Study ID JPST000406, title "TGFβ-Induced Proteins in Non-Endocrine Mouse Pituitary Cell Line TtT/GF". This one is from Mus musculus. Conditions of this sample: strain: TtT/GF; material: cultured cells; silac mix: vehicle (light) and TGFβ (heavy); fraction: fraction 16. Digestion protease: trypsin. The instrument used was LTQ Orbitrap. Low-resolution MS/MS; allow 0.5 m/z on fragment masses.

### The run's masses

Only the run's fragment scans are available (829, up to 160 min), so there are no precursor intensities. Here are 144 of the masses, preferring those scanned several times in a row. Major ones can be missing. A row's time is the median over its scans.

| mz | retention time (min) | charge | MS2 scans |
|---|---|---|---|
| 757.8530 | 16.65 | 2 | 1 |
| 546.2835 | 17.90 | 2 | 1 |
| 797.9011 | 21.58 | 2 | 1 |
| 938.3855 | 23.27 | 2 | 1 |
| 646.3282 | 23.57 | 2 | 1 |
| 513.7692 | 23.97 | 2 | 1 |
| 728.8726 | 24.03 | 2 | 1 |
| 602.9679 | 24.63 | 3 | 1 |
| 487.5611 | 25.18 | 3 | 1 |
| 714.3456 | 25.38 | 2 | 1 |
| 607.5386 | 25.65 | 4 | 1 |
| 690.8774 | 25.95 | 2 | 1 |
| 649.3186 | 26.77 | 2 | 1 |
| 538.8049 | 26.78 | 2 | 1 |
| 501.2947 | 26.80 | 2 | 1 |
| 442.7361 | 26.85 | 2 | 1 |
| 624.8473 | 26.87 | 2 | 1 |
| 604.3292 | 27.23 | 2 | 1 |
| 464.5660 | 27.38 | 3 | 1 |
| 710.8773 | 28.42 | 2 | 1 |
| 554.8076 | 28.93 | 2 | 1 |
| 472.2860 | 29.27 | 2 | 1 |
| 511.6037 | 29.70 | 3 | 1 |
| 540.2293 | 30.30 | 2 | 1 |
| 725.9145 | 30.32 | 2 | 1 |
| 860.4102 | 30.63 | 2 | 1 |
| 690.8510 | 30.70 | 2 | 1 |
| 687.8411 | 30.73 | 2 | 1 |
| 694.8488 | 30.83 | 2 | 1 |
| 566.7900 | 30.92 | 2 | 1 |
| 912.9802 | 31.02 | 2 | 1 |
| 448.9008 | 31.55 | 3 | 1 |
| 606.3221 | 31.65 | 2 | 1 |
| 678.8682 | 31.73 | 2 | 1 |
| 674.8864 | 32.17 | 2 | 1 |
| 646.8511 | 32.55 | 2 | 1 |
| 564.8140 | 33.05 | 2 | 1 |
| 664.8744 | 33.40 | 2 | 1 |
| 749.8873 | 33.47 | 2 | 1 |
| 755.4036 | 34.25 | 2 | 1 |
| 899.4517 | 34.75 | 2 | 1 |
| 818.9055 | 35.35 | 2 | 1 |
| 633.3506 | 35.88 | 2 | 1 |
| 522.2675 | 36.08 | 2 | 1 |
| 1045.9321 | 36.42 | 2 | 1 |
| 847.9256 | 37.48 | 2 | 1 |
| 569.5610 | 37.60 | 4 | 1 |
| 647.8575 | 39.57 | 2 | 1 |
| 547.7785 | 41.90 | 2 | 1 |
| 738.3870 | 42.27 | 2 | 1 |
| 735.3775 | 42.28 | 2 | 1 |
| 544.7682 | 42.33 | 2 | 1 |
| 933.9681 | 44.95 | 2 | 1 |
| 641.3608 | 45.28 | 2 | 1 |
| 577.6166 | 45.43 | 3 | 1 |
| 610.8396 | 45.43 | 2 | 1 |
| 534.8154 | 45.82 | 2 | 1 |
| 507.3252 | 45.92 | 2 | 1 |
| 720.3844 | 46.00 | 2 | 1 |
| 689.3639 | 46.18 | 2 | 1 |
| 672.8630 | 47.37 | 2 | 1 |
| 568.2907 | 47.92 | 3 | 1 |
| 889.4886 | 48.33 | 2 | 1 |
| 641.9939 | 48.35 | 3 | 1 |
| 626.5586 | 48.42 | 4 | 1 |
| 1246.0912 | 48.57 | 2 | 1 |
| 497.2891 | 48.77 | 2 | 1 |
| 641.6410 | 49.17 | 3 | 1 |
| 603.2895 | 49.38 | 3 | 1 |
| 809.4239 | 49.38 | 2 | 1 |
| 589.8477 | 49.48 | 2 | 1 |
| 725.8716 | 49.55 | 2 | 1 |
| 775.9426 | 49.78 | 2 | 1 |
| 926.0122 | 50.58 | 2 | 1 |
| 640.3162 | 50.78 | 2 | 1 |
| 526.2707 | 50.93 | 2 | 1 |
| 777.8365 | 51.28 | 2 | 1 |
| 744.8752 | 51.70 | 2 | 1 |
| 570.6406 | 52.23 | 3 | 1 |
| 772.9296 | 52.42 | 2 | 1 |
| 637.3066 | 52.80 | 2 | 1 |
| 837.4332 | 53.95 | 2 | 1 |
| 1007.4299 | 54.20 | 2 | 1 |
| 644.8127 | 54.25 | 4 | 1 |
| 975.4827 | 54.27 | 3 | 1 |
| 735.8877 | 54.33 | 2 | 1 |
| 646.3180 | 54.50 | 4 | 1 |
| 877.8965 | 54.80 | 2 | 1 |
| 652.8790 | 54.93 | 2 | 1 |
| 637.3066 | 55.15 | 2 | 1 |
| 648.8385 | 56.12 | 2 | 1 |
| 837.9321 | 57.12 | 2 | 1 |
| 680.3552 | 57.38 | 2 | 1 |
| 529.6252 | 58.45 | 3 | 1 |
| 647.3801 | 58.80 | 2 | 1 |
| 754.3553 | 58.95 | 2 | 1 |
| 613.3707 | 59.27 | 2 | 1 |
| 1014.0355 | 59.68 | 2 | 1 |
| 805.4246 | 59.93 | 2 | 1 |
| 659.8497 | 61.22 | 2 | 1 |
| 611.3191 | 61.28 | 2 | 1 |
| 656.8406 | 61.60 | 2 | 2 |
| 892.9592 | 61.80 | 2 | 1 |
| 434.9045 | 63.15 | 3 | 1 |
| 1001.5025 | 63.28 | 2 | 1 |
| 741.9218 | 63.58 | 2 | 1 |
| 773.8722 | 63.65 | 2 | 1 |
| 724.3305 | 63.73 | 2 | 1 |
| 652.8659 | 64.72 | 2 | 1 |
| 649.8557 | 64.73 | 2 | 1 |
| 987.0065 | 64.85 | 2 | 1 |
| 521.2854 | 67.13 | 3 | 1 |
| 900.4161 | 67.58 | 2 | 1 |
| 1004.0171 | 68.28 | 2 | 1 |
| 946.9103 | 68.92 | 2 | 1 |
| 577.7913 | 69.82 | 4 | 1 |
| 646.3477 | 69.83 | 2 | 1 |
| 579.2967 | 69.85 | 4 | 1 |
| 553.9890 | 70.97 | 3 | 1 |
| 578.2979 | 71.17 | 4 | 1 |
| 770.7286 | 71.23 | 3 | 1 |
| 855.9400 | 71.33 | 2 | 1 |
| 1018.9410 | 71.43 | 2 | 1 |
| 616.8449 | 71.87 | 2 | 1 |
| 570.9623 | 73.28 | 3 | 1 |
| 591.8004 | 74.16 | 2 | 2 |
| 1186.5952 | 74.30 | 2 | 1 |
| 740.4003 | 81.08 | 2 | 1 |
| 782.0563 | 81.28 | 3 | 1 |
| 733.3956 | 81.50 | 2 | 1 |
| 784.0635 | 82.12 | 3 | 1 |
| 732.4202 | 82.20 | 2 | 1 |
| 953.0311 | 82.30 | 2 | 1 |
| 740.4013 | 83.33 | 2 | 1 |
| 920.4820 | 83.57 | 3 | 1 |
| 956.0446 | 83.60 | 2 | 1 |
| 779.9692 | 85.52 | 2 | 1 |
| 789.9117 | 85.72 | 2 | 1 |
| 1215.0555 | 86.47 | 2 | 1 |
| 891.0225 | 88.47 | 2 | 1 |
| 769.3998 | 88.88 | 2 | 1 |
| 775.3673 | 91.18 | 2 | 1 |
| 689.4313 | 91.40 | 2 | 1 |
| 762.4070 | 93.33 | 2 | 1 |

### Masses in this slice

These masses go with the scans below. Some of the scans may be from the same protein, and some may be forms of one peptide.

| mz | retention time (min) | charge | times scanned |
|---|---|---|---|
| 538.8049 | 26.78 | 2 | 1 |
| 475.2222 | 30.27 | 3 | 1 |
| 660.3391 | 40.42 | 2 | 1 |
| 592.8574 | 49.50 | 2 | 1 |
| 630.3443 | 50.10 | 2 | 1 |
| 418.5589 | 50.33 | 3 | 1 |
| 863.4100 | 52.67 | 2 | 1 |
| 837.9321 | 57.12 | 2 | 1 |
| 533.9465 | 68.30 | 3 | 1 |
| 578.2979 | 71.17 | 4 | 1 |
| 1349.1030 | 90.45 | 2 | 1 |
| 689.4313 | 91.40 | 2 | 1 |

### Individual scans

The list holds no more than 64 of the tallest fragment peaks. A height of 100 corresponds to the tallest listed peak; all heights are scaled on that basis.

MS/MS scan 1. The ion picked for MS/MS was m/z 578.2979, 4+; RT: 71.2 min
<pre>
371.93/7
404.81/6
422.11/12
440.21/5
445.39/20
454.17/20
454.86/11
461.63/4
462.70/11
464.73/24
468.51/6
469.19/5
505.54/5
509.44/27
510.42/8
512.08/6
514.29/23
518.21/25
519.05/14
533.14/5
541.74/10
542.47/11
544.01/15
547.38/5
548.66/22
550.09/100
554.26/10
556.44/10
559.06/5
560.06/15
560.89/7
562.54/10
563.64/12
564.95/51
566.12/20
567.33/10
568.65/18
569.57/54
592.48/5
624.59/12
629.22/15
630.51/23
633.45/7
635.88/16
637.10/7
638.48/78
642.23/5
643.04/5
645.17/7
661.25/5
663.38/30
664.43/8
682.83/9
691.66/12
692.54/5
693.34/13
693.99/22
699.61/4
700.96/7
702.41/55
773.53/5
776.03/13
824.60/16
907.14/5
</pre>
Peak assignments: [(661.25, "y7"), (514.29, "y11++"), (564.95, "y12++ +T"), (638.48, "y13++ +F"), (702.41, "y14++ +Q"), (776.03, "y15++ +F"), (824.60, "y16++ +P"), (550.09, "y16+++"), (422.11, "b4"), (663.38, "b7 +PGS"), (664.43, "b7 13C")]
Best candidate: GQHVPGSPFQFTVGPLGEGGAHK(+6) (90%)
Protein: Filamin-A (Flna, Q8BTM8) (or a close relative)

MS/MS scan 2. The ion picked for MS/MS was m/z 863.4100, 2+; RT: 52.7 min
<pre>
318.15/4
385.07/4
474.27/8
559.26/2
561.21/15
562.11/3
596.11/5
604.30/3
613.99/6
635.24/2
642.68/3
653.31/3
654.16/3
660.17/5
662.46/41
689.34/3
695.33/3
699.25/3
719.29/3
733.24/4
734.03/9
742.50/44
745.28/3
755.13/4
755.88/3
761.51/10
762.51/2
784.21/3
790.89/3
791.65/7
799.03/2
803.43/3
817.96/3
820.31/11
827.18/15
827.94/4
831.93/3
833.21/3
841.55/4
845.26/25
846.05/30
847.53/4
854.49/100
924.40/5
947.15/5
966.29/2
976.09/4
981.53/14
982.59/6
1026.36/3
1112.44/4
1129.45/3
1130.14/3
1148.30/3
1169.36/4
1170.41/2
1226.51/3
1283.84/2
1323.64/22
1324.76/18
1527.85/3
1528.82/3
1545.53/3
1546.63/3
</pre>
Peak assignments: [(318.15, "y2 +HR(+6)"), (474.27, "y4 +GV"), (561.21, "y5 +S"), (660.17, "y6 +V"), (761.51, "y7 +T"), (924.40, "y8 +Y"), (981.53, "y9 +G"), (1112.44, "y10 +M"), (1169.36, "y11 +G"), (1226.51, "y12 +G"), (1323.64, "y13 +P"), (662.46, "y13++"), (742.50, "y14++ +C(cam)"), (799.03, "y15++ +I"), (745.28, "b7"), (1545.53, "b15"), (385.07, "b3-H2O"), (596.11, "b6-H2O"), (784.21, "b8-H2O"), (947.15, "b9-H2O"), (854.49, "prec-H2O++"), (562.11, "y5 13C"), (762.51, "y7 13C"), (982.59, "y9 13C"), (1170.41, "y11 13C"), (1324.76, "y13 13C"), (1546.63, "b15 13C")]
Best candidate: EIC(cam)PGGMGYTVSGVHR(+6) (99%)
Protein: Latent-transforming growth factor beta-binding protein 1 (Ltbp1, Q8CG19)

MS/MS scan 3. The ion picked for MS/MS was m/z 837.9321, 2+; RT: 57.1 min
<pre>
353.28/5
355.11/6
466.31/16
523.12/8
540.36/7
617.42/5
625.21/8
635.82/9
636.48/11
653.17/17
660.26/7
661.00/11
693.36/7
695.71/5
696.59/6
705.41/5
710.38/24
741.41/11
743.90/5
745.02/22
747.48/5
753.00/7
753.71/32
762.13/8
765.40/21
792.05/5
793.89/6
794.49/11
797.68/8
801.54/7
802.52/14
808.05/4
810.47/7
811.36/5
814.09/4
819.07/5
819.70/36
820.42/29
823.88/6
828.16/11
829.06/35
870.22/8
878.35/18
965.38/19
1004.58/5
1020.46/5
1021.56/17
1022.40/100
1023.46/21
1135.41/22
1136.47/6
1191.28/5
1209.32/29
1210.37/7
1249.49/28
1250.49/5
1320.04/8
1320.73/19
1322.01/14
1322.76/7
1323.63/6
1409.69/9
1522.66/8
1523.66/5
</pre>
Peak assignments: [(353.28, "y3 +SLK(+6)"), (466.31, "y4 +L"), (741.41, "y6 +C(cam)D"), (878.35, "y7 +H"), (965.38, "y8 +S"), (1022.40, "y9 +G"), (1135.41, "y10 +I"), (1249.49, "y11 +N"), (1320.73, "y12 +A"), (661.00, "y12++"), (753.71, "y14++ +SV"), (802.52, "y15++ +P"), (355.11, "b4"), (540.36, "b6 +AN"), (653.17, "b7 +I"), (1209.32, "b12"), (1409.69, "b14 +LS"), (1522.66, "b15 +L"), (745.02, "y14-H2O++"), (523.12, "b6-NH3"), (693.36, "b8-NH3"), (1191.28, "b12-H2O"), (625.21, "a7 or y11++"), (710.38, "b8 or y13++"), (829.06, "prec-H2O++"), (1023.46, "y9 13C"), (1136.47, "y10 13C"), (1210.37, "b12 13C"), (1250.49, "y11 13C"), (1523.66, "b15 13C")]
Best candidate: APSVANIGSHC(cam)DLSLK(+6) (99%)
Protein: Filamin-A (Flna, Q8BTM8)

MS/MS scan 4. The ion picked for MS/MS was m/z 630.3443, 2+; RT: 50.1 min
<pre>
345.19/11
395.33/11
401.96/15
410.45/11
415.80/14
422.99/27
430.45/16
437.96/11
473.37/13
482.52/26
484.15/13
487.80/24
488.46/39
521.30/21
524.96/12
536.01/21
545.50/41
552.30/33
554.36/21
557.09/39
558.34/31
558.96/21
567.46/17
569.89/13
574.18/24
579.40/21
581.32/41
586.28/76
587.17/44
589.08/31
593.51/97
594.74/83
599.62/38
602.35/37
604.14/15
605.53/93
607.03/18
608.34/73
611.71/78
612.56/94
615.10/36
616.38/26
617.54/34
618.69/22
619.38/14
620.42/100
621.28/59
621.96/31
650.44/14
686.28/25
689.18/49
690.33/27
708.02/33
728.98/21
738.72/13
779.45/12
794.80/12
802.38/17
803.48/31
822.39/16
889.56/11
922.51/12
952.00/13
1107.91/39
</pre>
Peak assignments: [(552.30, "y5"), (689.18, "y6 +H"), (345.19, "y6++"), (802.38, "y7 +L"), (487.80, "y9++ +TA"), (545.50, "y10++ +D"), (779.45, "b8")]
Best candidate: LGDTALHAAAWK(+6) (99%)
Protein: Osteoclast-stimulating factor 1 (Ostf1, Q62422)

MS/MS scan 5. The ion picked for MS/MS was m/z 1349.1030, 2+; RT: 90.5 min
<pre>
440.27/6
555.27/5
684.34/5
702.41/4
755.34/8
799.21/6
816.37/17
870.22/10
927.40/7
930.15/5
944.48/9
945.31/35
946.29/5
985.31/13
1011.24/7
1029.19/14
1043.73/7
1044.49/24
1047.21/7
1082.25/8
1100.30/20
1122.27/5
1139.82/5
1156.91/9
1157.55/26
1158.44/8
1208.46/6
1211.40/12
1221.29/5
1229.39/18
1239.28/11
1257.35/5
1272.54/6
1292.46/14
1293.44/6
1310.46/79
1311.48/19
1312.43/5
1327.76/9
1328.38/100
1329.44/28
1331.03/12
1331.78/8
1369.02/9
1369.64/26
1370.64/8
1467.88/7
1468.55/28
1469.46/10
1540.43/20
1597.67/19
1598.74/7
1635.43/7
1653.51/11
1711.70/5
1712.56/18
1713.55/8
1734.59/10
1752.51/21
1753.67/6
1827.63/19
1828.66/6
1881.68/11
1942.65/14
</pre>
Peak assignments: [(440.27, "y4"), (555.27, "y5 +D"), (702.41, "y6 +F"), (816.37, "y7 +N"), (945.31, "y8 +E"), (1044.49, "y9 +V"), (1157.55, "y10 +L"), (1272.54, "y11 +D"), (1369.64, "y12 +P"), (1468.55, "y13 +V"), (1597.67, "y14 +E"), (1712.56, "y15 +D"), (1827.63, "y16 +D"), (1942.65, "y17 +D"), (1029.19, "y18++ +D"), (1122.27, "y20++ +GE"), (1208.46, "y22++ +AT"), (755.34, "b8"), (870.22, "b9 +D"), (985.31, "b10 +D"), (1100.30, "b11 +D"), (1229.39, "b12 +E"), (1328.38, "b13 +V"), (1540.43, "b15 +PD"), (1653.51, "b16 +L"), (1752.51, "b17 +V"), (1881.68, "b18 +E"), (684.34, "y6-H2O"), (927.40, "y8-H2O"), (1082.25, "b11-H2O"), (1211.40, "b12-H2O"), (1310.46, "b13-H2O"), (1635.43, "b16-H2O"), (1734.59, "b17-H2O"), (946.29, "y8 13C"), (1158.44, "y10 13C"), (1311.48, "b13-H2O 13C"), (1329.44, "b13 13C"), (1370.64, "y12 13C"), (1469.46, "y13 13C"), (1598.74, "y14 13C"), (1713.55, "y15 13C"), (1753.67, "b17 13C"), (1828.66, "y16 13C")]
Best candidate: APLATGEDDDDEVPDLVENFDEASK(+6) (99%)
Protein: Transcription factor BTF3 (Btf3, Q64152)

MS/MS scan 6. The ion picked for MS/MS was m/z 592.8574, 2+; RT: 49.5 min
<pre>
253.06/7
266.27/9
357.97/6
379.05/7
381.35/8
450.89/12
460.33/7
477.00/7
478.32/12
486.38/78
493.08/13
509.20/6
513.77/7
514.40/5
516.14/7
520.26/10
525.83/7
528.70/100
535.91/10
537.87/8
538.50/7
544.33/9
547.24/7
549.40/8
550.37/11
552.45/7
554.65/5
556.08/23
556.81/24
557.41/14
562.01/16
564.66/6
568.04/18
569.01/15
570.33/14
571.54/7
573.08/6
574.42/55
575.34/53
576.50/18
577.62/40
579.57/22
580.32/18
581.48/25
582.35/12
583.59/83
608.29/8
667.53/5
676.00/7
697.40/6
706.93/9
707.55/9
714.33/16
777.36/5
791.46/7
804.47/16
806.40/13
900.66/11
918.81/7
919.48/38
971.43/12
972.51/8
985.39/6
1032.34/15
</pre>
Peak assignments: [(266.27, "y2 +LK(+6)"), (478.32, "y4 +VL"), (577.62, "y5 +V"), (804.47, "y7 +QV"), (528.70, "y9++ +HD"), (557.41, "y10++ +G"), (381.35, "b4"), (509.20, "b5 +Q"), (608.29, "b6 +V"), (806.40, "b8 +VV"), (1032.34, "b10 +LL"), (919.48, "y8 or b9"), (583.59, "prec-H2O++")]
Best candidate: AGHDQVVVLLK(+6) (99%)
Protein: Cytochrome b-245 chaperone 1 (Cybc1, Q3TYS2)

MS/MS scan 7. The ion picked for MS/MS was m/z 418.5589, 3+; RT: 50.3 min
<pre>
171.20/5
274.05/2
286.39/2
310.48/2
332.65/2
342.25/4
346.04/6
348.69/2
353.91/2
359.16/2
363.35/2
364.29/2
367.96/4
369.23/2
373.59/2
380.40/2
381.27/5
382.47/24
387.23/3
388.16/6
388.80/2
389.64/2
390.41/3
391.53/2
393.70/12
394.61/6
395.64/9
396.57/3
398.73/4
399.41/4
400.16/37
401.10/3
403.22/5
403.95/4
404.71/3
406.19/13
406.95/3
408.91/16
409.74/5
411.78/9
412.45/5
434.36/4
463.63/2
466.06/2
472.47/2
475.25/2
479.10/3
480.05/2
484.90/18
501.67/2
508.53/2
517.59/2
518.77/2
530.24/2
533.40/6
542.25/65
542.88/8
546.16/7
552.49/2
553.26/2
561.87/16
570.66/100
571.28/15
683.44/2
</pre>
Compared with scan 4, this peptide measures about 6.02 Da lighter. Moved by the same mass, divided by the ion's charge: scan 4's y5 to 546.16, y6++ to 342.25, y9++ to 484.90, y10++ to 542.25.
Peak assignments: [(546.16, "y5"), (342.25, "y6++ +H"), (398.73, "y7++ +L"), (434.36, "y8++ +A"), (484.90, "y9++ +T"), (542.25, "y10++ +D"), (570.66, "y11++ +G"), (171.20, "b2 +LG"), (571.28, "b6"), (561.87, "y11-H2O++")]
Best candidate: LGDTALHAAAWK (99%)
Protein: Osteoclast-stimulating factor 1 (Ostf1, Q62422)

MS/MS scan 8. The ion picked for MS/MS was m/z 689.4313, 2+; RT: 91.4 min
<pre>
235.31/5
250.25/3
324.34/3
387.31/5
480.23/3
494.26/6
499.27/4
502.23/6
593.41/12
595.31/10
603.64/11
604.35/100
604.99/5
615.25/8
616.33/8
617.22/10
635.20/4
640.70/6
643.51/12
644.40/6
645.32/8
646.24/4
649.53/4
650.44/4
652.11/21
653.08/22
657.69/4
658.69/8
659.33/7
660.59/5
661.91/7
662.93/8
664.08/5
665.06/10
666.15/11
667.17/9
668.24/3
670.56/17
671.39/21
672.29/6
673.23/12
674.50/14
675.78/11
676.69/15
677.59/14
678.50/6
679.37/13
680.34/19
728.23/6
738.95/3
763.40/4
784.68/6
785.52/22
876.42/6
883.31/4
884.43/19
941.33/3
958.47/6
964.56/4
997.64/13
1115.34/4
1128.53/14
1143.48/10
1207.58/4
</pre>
Peak assignments: [(387.31, "y3 +HPK(+6)"), (502.23, "y4 +D"), (615.25, "y5 +L"), (785.52, "y7 +GL"), (884.43, "y8 +V"), (997.64, "y9 +L"), (499.27, "y9++"), (604.35, "y11++ +PI"), (494.26, "b5"), (593.41, "b6 +V"), (763.40, "b8 +GL"), (876.42, "b9 +L"), (1128.53, "b11 +DH"), (652.11, "y12-H2O++"), (680.34, "prec-H2O++")]
Best candidate: GIPILVGLLDHPK(+6) (99%)
Protein: Catenin delta-1 (Ctnnd1, P30999)

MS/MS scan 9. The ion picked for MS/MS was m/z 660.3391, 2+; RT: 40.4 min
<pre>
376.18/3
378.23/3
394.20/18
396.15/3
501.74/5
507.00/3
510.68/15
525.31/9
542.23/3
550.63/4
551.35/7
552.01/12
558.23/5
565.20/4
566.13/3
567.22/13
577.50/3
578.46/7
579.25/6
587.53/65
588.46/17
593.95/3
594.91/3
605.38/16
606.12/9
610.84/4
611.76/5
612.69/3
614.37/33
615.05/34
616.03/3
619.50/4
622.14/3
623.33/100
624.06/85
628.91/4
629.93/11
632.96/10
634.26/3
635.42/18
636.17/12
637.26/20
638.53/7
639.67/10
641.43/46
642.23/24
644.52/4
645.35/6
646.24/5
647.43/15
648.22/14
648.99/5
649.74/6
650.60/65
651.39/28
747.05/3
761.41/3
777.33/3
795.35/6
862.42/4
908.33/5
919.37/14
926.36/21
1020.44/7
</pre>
Peak assignments: [(394.20, "y4"), (525.31, "y5 +M"), (761.41, "y7 +VH"), (862.42, "y8 +T"), (919.37, "y9 +G"), (1020.44, "y10 +T"), (510.68, "y10++"), (567.22, "y11++ +I"), (795.35, "b8"), (926.36, "b9 +M"), (376.18, "y4-H2O"), (645.35, "y6-NH3"), (777.33, "b8-H2O"), (908.33, "b9-H2O")]
Best candidate: GEITGTVHMPSGK(+6) (99%)
Protein: Filamin-B (Flnb, Q80X90)

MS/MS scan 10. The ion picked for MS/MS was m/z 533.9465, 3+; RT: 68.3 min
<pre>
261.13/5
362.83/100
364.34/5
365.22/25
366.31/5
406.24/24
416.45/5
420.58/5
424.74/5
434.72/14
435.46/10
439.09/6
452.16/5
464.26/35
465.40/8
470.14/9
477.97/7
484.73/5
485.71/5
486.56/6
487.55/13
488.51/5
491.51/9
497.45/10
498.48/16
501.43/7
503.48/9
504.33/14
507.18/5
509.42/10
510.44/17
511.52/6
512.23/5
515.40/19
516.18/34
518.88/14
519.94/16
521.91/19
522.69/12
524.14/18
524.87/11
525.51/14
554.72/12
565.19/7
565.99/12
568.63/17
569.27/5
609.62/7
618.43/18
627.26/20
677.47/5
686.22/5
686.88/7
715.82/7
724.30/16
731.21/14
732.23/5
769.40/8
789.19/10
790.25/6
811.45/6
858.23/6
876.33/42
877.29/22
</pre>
Peak assignments: [(365.22, "y3 +SPR(+6)"), (464.26, "y4 +V"), (627.26, "y5 +Y"), (724.30, "y6 +P"), (362.83, "y6++"), (811.45, "y7 +S"), (406.24, "y7++"), (686.22, "y11++"), (876.33, "b7"), (568.63, "b9++ +PY"), (618.43, "b10++ +V"), (261.13, "y2-NH3"), (366.31, "y3 13C"), (465.40, "y4 13C"), (877.29, "b7 13C")]
Best candidate: VEYHFLSPYVSPR(+6) (99%)
Protein: Transferrin receptor protein 1 (Tfrc, Q62351)

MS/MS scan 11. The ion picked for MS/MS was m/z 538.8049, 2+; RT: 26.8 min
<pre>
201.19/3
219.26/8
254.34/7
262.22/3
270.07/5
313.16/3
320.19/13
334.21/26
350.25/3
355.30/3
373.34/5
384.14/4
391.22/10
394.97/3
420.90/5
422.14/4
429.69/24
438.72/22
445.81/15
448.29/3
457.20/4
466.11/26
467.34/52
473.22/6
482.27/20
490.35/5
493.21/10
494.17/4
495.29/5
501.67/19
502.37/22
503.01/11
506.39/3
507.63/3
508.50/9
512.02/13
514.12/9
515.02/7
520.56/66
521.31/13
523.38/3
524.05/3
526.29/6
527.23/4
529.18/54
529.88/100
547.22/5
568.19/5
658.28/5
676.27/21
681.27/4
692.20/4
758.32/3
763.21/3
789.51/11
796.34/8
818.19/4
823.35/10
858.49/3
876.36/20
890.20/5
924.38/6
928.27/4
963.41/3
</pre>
Peak assignments: [(391.22, "y3 +HTK(+6)"), (490.35, "y4 +V"), (547.22, "y5 +G"), (676.27, "y6 +E"), (789.51, "y7 +L"), (876.36, "y8 +S"), (438.72, "y8++"), (963.41, "y9 +S"), (482.27, "y9++"), (201.19, "b2 +LS"), (823.35, "b8"), (924.38, "b9 +T"), (858.49, "y8-H2O"), (429.69, "y8-H2O++"), (270.07, "b3-H2O"), (529.88, "prec-H2O++")]
Best candidate: LSSLEGVHTK(+6) (99%)
Protein: Nischarin (Nisch, Q80TM9)

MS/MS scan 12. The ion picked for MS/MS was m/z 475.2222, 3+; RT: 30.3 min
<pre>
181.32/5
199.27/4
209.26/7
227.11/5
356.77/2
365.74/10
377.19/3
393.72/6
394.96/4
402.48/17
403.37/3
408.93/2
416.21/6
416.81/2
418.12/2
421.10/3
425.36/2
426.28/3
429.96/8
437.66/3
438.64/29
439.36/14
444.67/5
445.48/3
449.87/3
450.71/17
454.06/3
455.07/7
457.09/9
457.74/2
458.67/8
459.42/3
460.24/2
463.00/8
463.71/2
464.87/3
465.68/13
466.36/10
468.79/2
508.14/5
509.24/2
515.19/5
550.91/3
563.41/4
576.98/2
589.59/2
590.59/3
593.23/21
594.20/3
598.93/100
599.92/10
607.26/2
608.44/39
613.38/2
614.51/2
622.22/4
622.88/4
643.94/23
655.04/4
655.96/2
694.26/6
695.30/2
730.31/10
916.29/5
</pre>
Peak assignments: [(593.23, "y4"), (730.31, "y5 +H"), (365.74, "y5++"), (916.29, "y6 +W"), (458.67, "y6++"), (515.19, "y7++ +I"), (608.44, "y8++ +W"), (643.94, "y9++ +A"), (209.26, "b2 +HA"), (508.14, "b4 +WI"), (694.26, "b5 +W"), (416.21, "b6++ +H"), (622.22, "b9++ +DC(cam)H"), (377.19, "b3-H2O"), (509.24, "b4 13C"), (594.20, "y4 13C"), (695.30, "b5 13C")]
Best candidate: HAWIWHDC(cam)HR(+6) (99%)
Protein: Lysyl oxidase homolog 2 (Loxl2, P58022)

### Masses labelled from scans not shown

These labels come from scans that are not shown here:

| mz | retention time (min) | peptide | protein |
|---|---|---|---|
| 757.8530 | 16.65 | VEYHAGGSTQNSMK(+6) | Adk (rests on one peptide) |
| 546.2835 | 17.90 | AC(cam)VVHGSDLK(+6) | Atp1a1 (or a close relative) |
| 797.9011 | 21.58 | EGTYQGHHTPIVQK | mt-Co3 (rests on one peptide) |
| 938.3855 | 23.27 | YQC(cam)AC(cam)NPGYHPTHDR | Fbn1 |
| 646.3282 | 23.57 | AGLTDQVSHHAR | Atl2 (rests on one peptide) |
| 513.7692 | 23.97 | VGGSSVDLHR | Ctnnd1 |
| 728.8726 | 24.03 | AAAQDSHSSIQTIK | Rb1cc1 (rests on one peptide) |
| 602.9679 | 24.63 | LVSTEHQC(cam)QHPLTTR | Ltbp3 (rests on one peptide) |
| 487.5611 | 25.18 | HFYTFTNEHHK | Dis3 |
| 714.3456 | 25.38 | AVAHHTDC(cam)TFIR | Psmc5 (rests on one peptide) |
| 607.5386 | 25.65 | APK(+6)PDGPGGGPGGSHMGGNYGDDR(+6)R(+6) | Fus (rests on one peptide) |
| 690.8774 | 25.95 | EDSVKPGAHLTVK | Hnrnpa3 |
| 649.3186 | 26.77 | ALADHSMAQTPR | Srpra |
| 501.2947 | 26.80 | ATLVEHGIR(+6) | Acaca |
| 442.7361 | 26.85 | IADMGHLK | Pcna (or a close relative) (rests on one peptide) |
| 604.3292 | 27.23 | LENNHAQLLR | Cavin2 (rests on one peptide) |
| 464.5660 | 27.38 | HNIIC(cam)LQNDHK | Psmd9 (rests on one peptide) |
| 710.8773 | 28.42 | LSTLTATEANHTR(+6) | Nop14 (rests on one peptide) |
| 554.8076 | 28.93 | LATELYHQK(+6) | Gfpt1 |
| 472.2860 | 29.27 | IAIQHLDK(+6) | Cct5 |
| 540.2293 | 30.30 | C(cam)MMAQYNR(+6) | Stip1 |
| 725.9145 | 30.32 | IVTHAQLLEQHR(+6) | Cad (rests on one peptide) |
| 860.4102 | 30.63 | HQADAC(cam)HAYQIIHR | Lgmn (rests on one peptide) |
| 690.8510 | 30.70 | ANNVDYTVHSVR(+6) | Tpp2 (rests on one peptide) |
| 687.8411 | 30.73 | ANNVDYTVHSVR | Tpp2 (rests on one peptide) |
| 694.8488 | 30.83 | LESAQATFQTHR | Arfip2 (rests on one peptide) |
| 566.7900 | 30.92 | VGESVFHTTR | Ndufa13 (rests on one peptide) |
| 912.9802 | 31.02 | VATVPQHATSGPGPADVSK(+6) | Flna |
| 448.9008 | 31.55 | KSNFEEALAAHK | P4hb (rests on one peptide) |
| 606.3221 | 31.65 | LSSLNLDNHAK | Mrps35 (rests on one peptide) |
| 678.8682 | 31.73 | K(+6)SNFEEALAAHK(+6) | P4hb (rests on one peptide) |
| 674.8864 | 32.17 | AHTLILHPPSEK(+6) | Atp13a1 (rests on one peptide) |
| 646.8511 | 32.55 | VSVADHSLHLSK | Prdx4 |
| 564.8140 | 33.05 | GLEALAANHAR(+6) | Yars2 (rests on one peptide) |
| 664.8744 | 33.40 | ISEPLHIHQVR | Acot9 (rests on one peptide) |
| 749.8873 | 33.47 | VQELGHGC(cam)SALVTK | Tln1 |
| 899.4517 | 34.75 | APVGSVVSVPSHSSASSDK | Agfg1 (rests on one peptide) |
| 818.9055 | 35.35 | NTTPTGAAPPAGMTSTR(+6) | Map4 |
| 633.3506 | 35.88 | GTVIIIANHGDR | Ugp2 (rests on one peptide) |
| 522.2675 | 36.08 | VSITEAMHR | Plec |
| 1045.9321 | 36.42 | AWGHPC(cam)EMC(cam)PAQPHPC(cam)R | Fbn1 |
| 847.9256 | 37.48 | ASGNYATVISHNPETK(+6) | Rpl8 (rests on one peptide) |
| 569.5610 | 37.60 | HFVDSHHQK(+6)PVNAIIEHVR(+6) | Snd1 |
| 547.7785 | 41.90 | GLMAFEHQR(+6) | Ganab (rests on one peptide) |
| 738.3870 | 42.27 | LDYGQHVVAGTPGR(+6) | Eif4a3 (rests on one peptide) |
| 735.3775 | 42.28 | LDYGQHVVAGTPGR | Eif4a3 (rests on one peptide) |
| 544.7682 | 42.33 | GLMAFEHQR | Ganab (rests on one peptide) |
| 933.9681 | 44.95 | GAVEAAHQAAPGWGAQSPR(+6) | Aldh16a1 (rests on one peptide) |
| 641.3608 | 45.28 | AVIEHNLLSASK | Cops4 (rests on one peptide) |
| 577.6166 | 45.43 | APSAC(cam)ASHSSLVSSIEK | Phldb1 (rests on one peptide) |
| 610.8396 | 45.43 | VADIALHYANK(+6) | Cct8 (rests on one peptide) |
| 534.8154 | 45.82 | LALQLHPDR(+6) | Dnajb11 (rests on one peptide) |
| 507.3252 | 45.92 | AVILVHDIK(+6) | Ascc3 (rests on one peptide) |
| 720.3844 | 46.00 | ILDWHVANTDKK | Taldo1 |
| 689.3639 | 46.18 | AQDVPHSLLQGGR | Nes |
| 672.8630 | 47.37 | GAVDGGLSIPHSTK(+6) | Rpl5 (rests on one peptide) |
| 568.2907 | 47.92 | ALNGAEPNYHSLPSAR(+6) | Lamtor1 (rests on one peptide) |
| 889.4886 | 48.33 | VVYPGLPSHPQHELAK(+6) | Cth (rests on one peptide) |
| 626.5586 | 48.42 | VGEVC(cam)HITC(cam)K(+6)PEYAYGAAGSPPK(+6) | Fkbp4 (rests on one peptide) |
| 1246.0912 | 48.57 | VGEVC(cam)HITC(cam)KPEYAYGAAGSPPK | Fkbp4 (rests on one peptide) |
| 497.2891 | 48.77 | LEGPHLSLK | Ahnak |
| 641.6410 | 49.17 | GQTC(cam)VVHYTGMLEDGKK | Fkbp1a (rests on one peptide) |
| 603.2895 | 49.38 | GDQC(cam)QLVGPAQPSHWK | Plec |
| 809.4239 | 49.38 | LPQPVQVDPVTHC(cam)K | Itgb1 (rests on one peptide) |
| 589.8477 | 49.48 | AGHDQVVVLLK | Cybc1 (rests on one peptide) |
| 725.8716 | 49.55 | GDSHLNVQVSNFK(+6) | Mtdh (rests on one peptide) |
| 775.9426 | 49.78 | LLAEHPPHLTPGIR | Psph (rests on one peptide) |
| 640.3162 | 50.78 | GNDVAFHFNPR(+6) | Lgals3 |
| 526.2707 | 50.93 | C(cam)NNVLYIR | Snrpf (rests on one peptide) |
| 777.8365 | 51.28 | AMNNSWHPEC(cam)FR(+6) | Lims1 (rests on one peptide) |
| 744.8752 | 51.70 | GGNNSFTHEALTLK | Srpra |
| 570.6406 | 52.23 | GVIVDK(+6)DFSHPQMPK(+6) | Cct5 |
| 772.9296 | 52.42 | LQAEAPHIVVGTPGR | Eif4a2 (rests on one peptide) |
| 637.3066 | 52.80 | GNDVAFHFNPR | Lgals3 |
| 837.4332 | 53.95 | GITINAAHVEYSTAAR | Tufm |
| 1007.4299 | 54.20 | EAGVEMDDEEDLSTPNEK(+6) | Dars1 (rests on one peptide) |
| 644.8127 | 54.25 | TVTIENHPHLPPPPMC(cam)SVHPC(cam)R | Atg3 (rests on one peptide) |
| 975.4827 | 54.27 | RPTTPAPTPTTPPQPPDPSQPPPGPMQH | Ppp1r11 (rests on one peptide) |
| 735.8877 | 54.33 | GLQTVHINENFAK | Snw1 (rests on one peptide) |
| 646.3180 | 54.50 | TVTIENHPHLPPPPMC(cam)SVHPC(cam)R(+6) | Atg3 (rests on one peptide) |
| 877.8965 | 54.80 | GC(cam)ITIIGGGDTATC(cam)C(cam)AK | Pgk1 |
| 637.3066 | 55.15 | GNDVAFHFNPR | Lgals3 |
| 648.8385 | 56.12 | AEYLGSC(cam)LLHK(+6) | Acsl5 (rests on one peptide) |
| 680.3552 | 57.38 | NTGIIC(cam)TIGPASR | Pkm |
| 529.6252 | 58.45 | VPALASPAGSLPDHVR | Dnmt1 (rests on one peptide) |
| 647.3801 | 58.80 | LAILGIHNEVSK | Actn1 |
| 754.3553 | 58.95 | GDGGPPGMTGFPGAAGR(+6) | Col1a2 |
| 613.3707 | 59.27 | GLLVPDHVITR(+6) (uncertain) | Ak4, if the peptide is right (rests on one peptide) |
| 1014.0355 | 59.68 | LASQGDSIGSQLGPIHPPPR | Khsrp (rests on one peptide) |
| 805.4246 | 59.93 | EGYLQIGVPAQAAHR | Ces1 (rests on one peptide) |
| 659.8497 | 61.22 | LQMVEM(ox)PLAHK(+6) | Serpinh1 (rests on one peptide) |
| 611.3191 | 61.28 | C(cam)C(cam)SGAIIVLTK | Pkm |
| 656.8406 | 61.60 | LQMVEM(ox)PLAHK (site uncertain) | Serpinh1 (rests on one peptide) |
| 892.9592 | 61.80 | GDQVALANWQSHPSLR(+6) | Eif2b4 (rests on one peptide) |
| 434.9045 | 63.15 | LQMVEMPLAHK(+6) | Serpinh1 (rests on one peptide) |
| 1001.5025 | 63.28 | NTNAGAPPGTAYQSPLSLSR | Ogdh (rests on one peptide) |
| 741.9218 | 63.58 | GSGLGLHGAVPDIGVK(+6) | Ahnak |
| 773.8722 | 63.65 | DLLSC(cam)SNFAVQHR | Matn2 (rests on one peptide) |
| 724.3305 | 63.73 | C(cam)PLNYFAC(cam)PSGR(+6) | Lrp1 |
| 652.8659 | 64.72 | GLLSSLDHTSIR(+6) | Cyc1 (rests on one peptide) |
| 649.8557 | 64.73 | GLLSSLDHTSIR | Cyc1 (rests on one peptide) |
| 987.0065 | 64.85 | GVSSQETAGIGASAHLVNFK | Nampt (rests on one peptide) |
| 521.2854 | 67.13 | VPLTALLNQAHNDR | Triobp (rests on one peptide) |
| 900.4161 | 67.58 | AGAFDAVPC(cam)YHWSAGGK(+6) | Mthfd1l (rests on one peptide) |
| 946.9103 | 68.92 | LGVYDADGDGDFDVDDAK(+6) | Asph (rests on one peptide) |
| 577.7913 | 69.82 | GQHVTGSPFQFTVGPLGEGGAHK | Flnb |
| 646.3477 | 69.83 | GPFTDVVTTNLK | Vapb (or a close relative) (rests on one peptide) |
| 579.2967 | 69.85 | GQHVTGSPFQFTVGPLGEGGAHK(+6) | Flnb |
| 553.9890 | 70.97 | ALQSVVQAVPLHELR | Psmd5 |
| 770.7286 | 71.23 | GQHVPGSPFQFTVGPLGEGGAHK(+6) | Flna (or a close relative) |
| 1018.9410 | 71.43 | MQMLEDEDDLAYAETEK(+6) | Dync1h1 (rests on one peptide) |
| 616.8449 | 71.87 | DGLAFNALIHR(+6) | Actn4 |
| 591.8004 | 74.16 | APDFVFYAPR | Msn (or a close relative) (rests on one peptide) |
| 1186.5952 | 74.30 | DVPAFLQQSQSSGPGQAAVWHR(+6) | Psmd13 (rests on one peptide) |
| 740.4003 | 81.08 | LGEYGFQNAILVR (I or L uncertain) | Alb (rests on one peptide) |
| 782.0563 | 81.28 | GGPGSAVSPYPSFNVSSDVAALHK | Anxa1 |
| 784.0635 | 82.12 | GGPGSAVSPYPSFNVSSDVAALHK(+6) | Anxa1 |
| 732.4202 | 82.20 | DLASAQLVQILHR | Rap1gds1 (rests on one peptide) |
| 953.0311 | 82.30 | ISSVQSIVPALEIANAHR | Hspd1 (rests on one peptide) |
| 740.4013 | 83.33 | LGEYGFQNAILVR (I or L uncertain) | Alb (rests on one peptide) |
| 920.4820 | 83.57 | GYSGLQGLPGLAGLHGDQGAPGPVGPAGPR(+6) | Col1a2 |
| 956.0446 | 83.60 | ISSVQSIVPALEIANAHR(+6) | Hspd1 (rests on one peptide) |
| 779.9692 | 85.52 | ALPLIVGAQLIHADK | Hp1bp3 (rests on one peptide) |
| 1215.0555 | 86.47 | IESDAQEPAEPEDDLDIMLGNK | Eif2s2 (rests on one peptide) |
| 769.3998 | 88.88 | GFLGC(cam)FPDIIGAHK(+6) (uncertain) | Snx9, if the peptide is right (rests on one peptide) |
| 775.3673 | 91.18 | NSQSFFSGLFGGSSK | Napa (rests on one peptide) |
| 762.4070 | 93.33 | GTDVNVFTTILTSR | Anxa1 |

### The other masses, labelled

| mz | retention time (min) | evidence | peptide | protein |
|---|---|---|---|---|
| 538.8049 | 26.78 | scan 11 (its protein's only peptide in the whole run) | LSSLEGVHTK(+6) | Nisch (rests on one peptide) |
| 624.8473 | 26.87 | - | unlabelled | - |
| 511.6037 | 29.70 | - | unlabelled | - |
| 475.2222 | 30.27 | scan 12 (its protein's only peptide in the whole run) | HAWIWHDC(cam)HR(+6) | Loxl2 (rests on one peptide) |
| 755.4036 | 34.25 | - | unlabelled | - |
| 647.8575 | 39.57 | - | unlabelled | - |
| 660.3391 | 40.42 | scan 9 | GEITGTVHMPSGK(+6) | Flnb |
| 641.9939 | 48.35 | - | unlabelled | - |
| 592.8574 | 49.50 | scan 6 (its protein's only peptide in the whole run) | AGHDQVVVLLK(+6) | Cybc1 (rests on one peptide) |
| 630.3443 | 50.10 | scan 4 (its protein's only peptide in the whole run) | LGDTALHAAAWK(+6) | Ostf1 (rests on one peptide) |
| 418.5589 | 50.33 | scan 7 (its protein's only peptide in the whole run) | LGDTALHAAAWK | Ostf1 (rests on one peptide) |
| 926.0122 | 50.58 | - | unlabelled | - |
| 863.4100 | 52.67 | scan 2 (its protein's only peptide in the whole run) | EIC(cam)PGGMGYTVSGVHR(+6) | Ltbp1 (rests on one peptide) |
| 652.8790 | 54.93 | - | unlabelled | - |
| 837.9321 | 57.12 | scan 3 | APSVANIGSHC(cam)DLSLK(+6) | Flna |
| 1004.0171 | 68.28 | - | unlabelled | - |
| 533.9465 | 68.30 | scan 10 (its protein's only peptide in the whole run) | VEYHFLSPYVSPR(+6) | Tfrc (rests on one peptide) |
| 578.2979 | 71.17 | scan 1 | GQHVPGSPFQFTVGPLGEGGAHK(+6) | Flna (or a close relative) |
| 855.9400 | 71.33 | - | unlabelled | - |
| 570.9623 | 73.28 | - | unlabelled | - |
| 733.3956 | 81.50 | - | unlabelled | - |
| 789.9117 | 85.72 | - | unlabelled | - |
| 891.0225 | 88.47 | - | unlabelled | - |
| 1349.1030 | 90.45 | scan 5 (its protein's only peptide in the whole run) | APLATGEDDDDEVPDLVENFDEASK(+6) | Btf3 (rests on one peptide) |
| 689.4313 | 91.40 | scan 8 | GIPILVGLLDHPK(+6) | Ctnnd1 |

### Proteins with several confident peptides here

- Scans 1 and 3: 2 peptides of Filamin-A (Flna, Q8BTM8). These scans cover residues 2150-2165 and 2218-2240 of its 2647 residues. 1 of the peptides could also come from a close relative.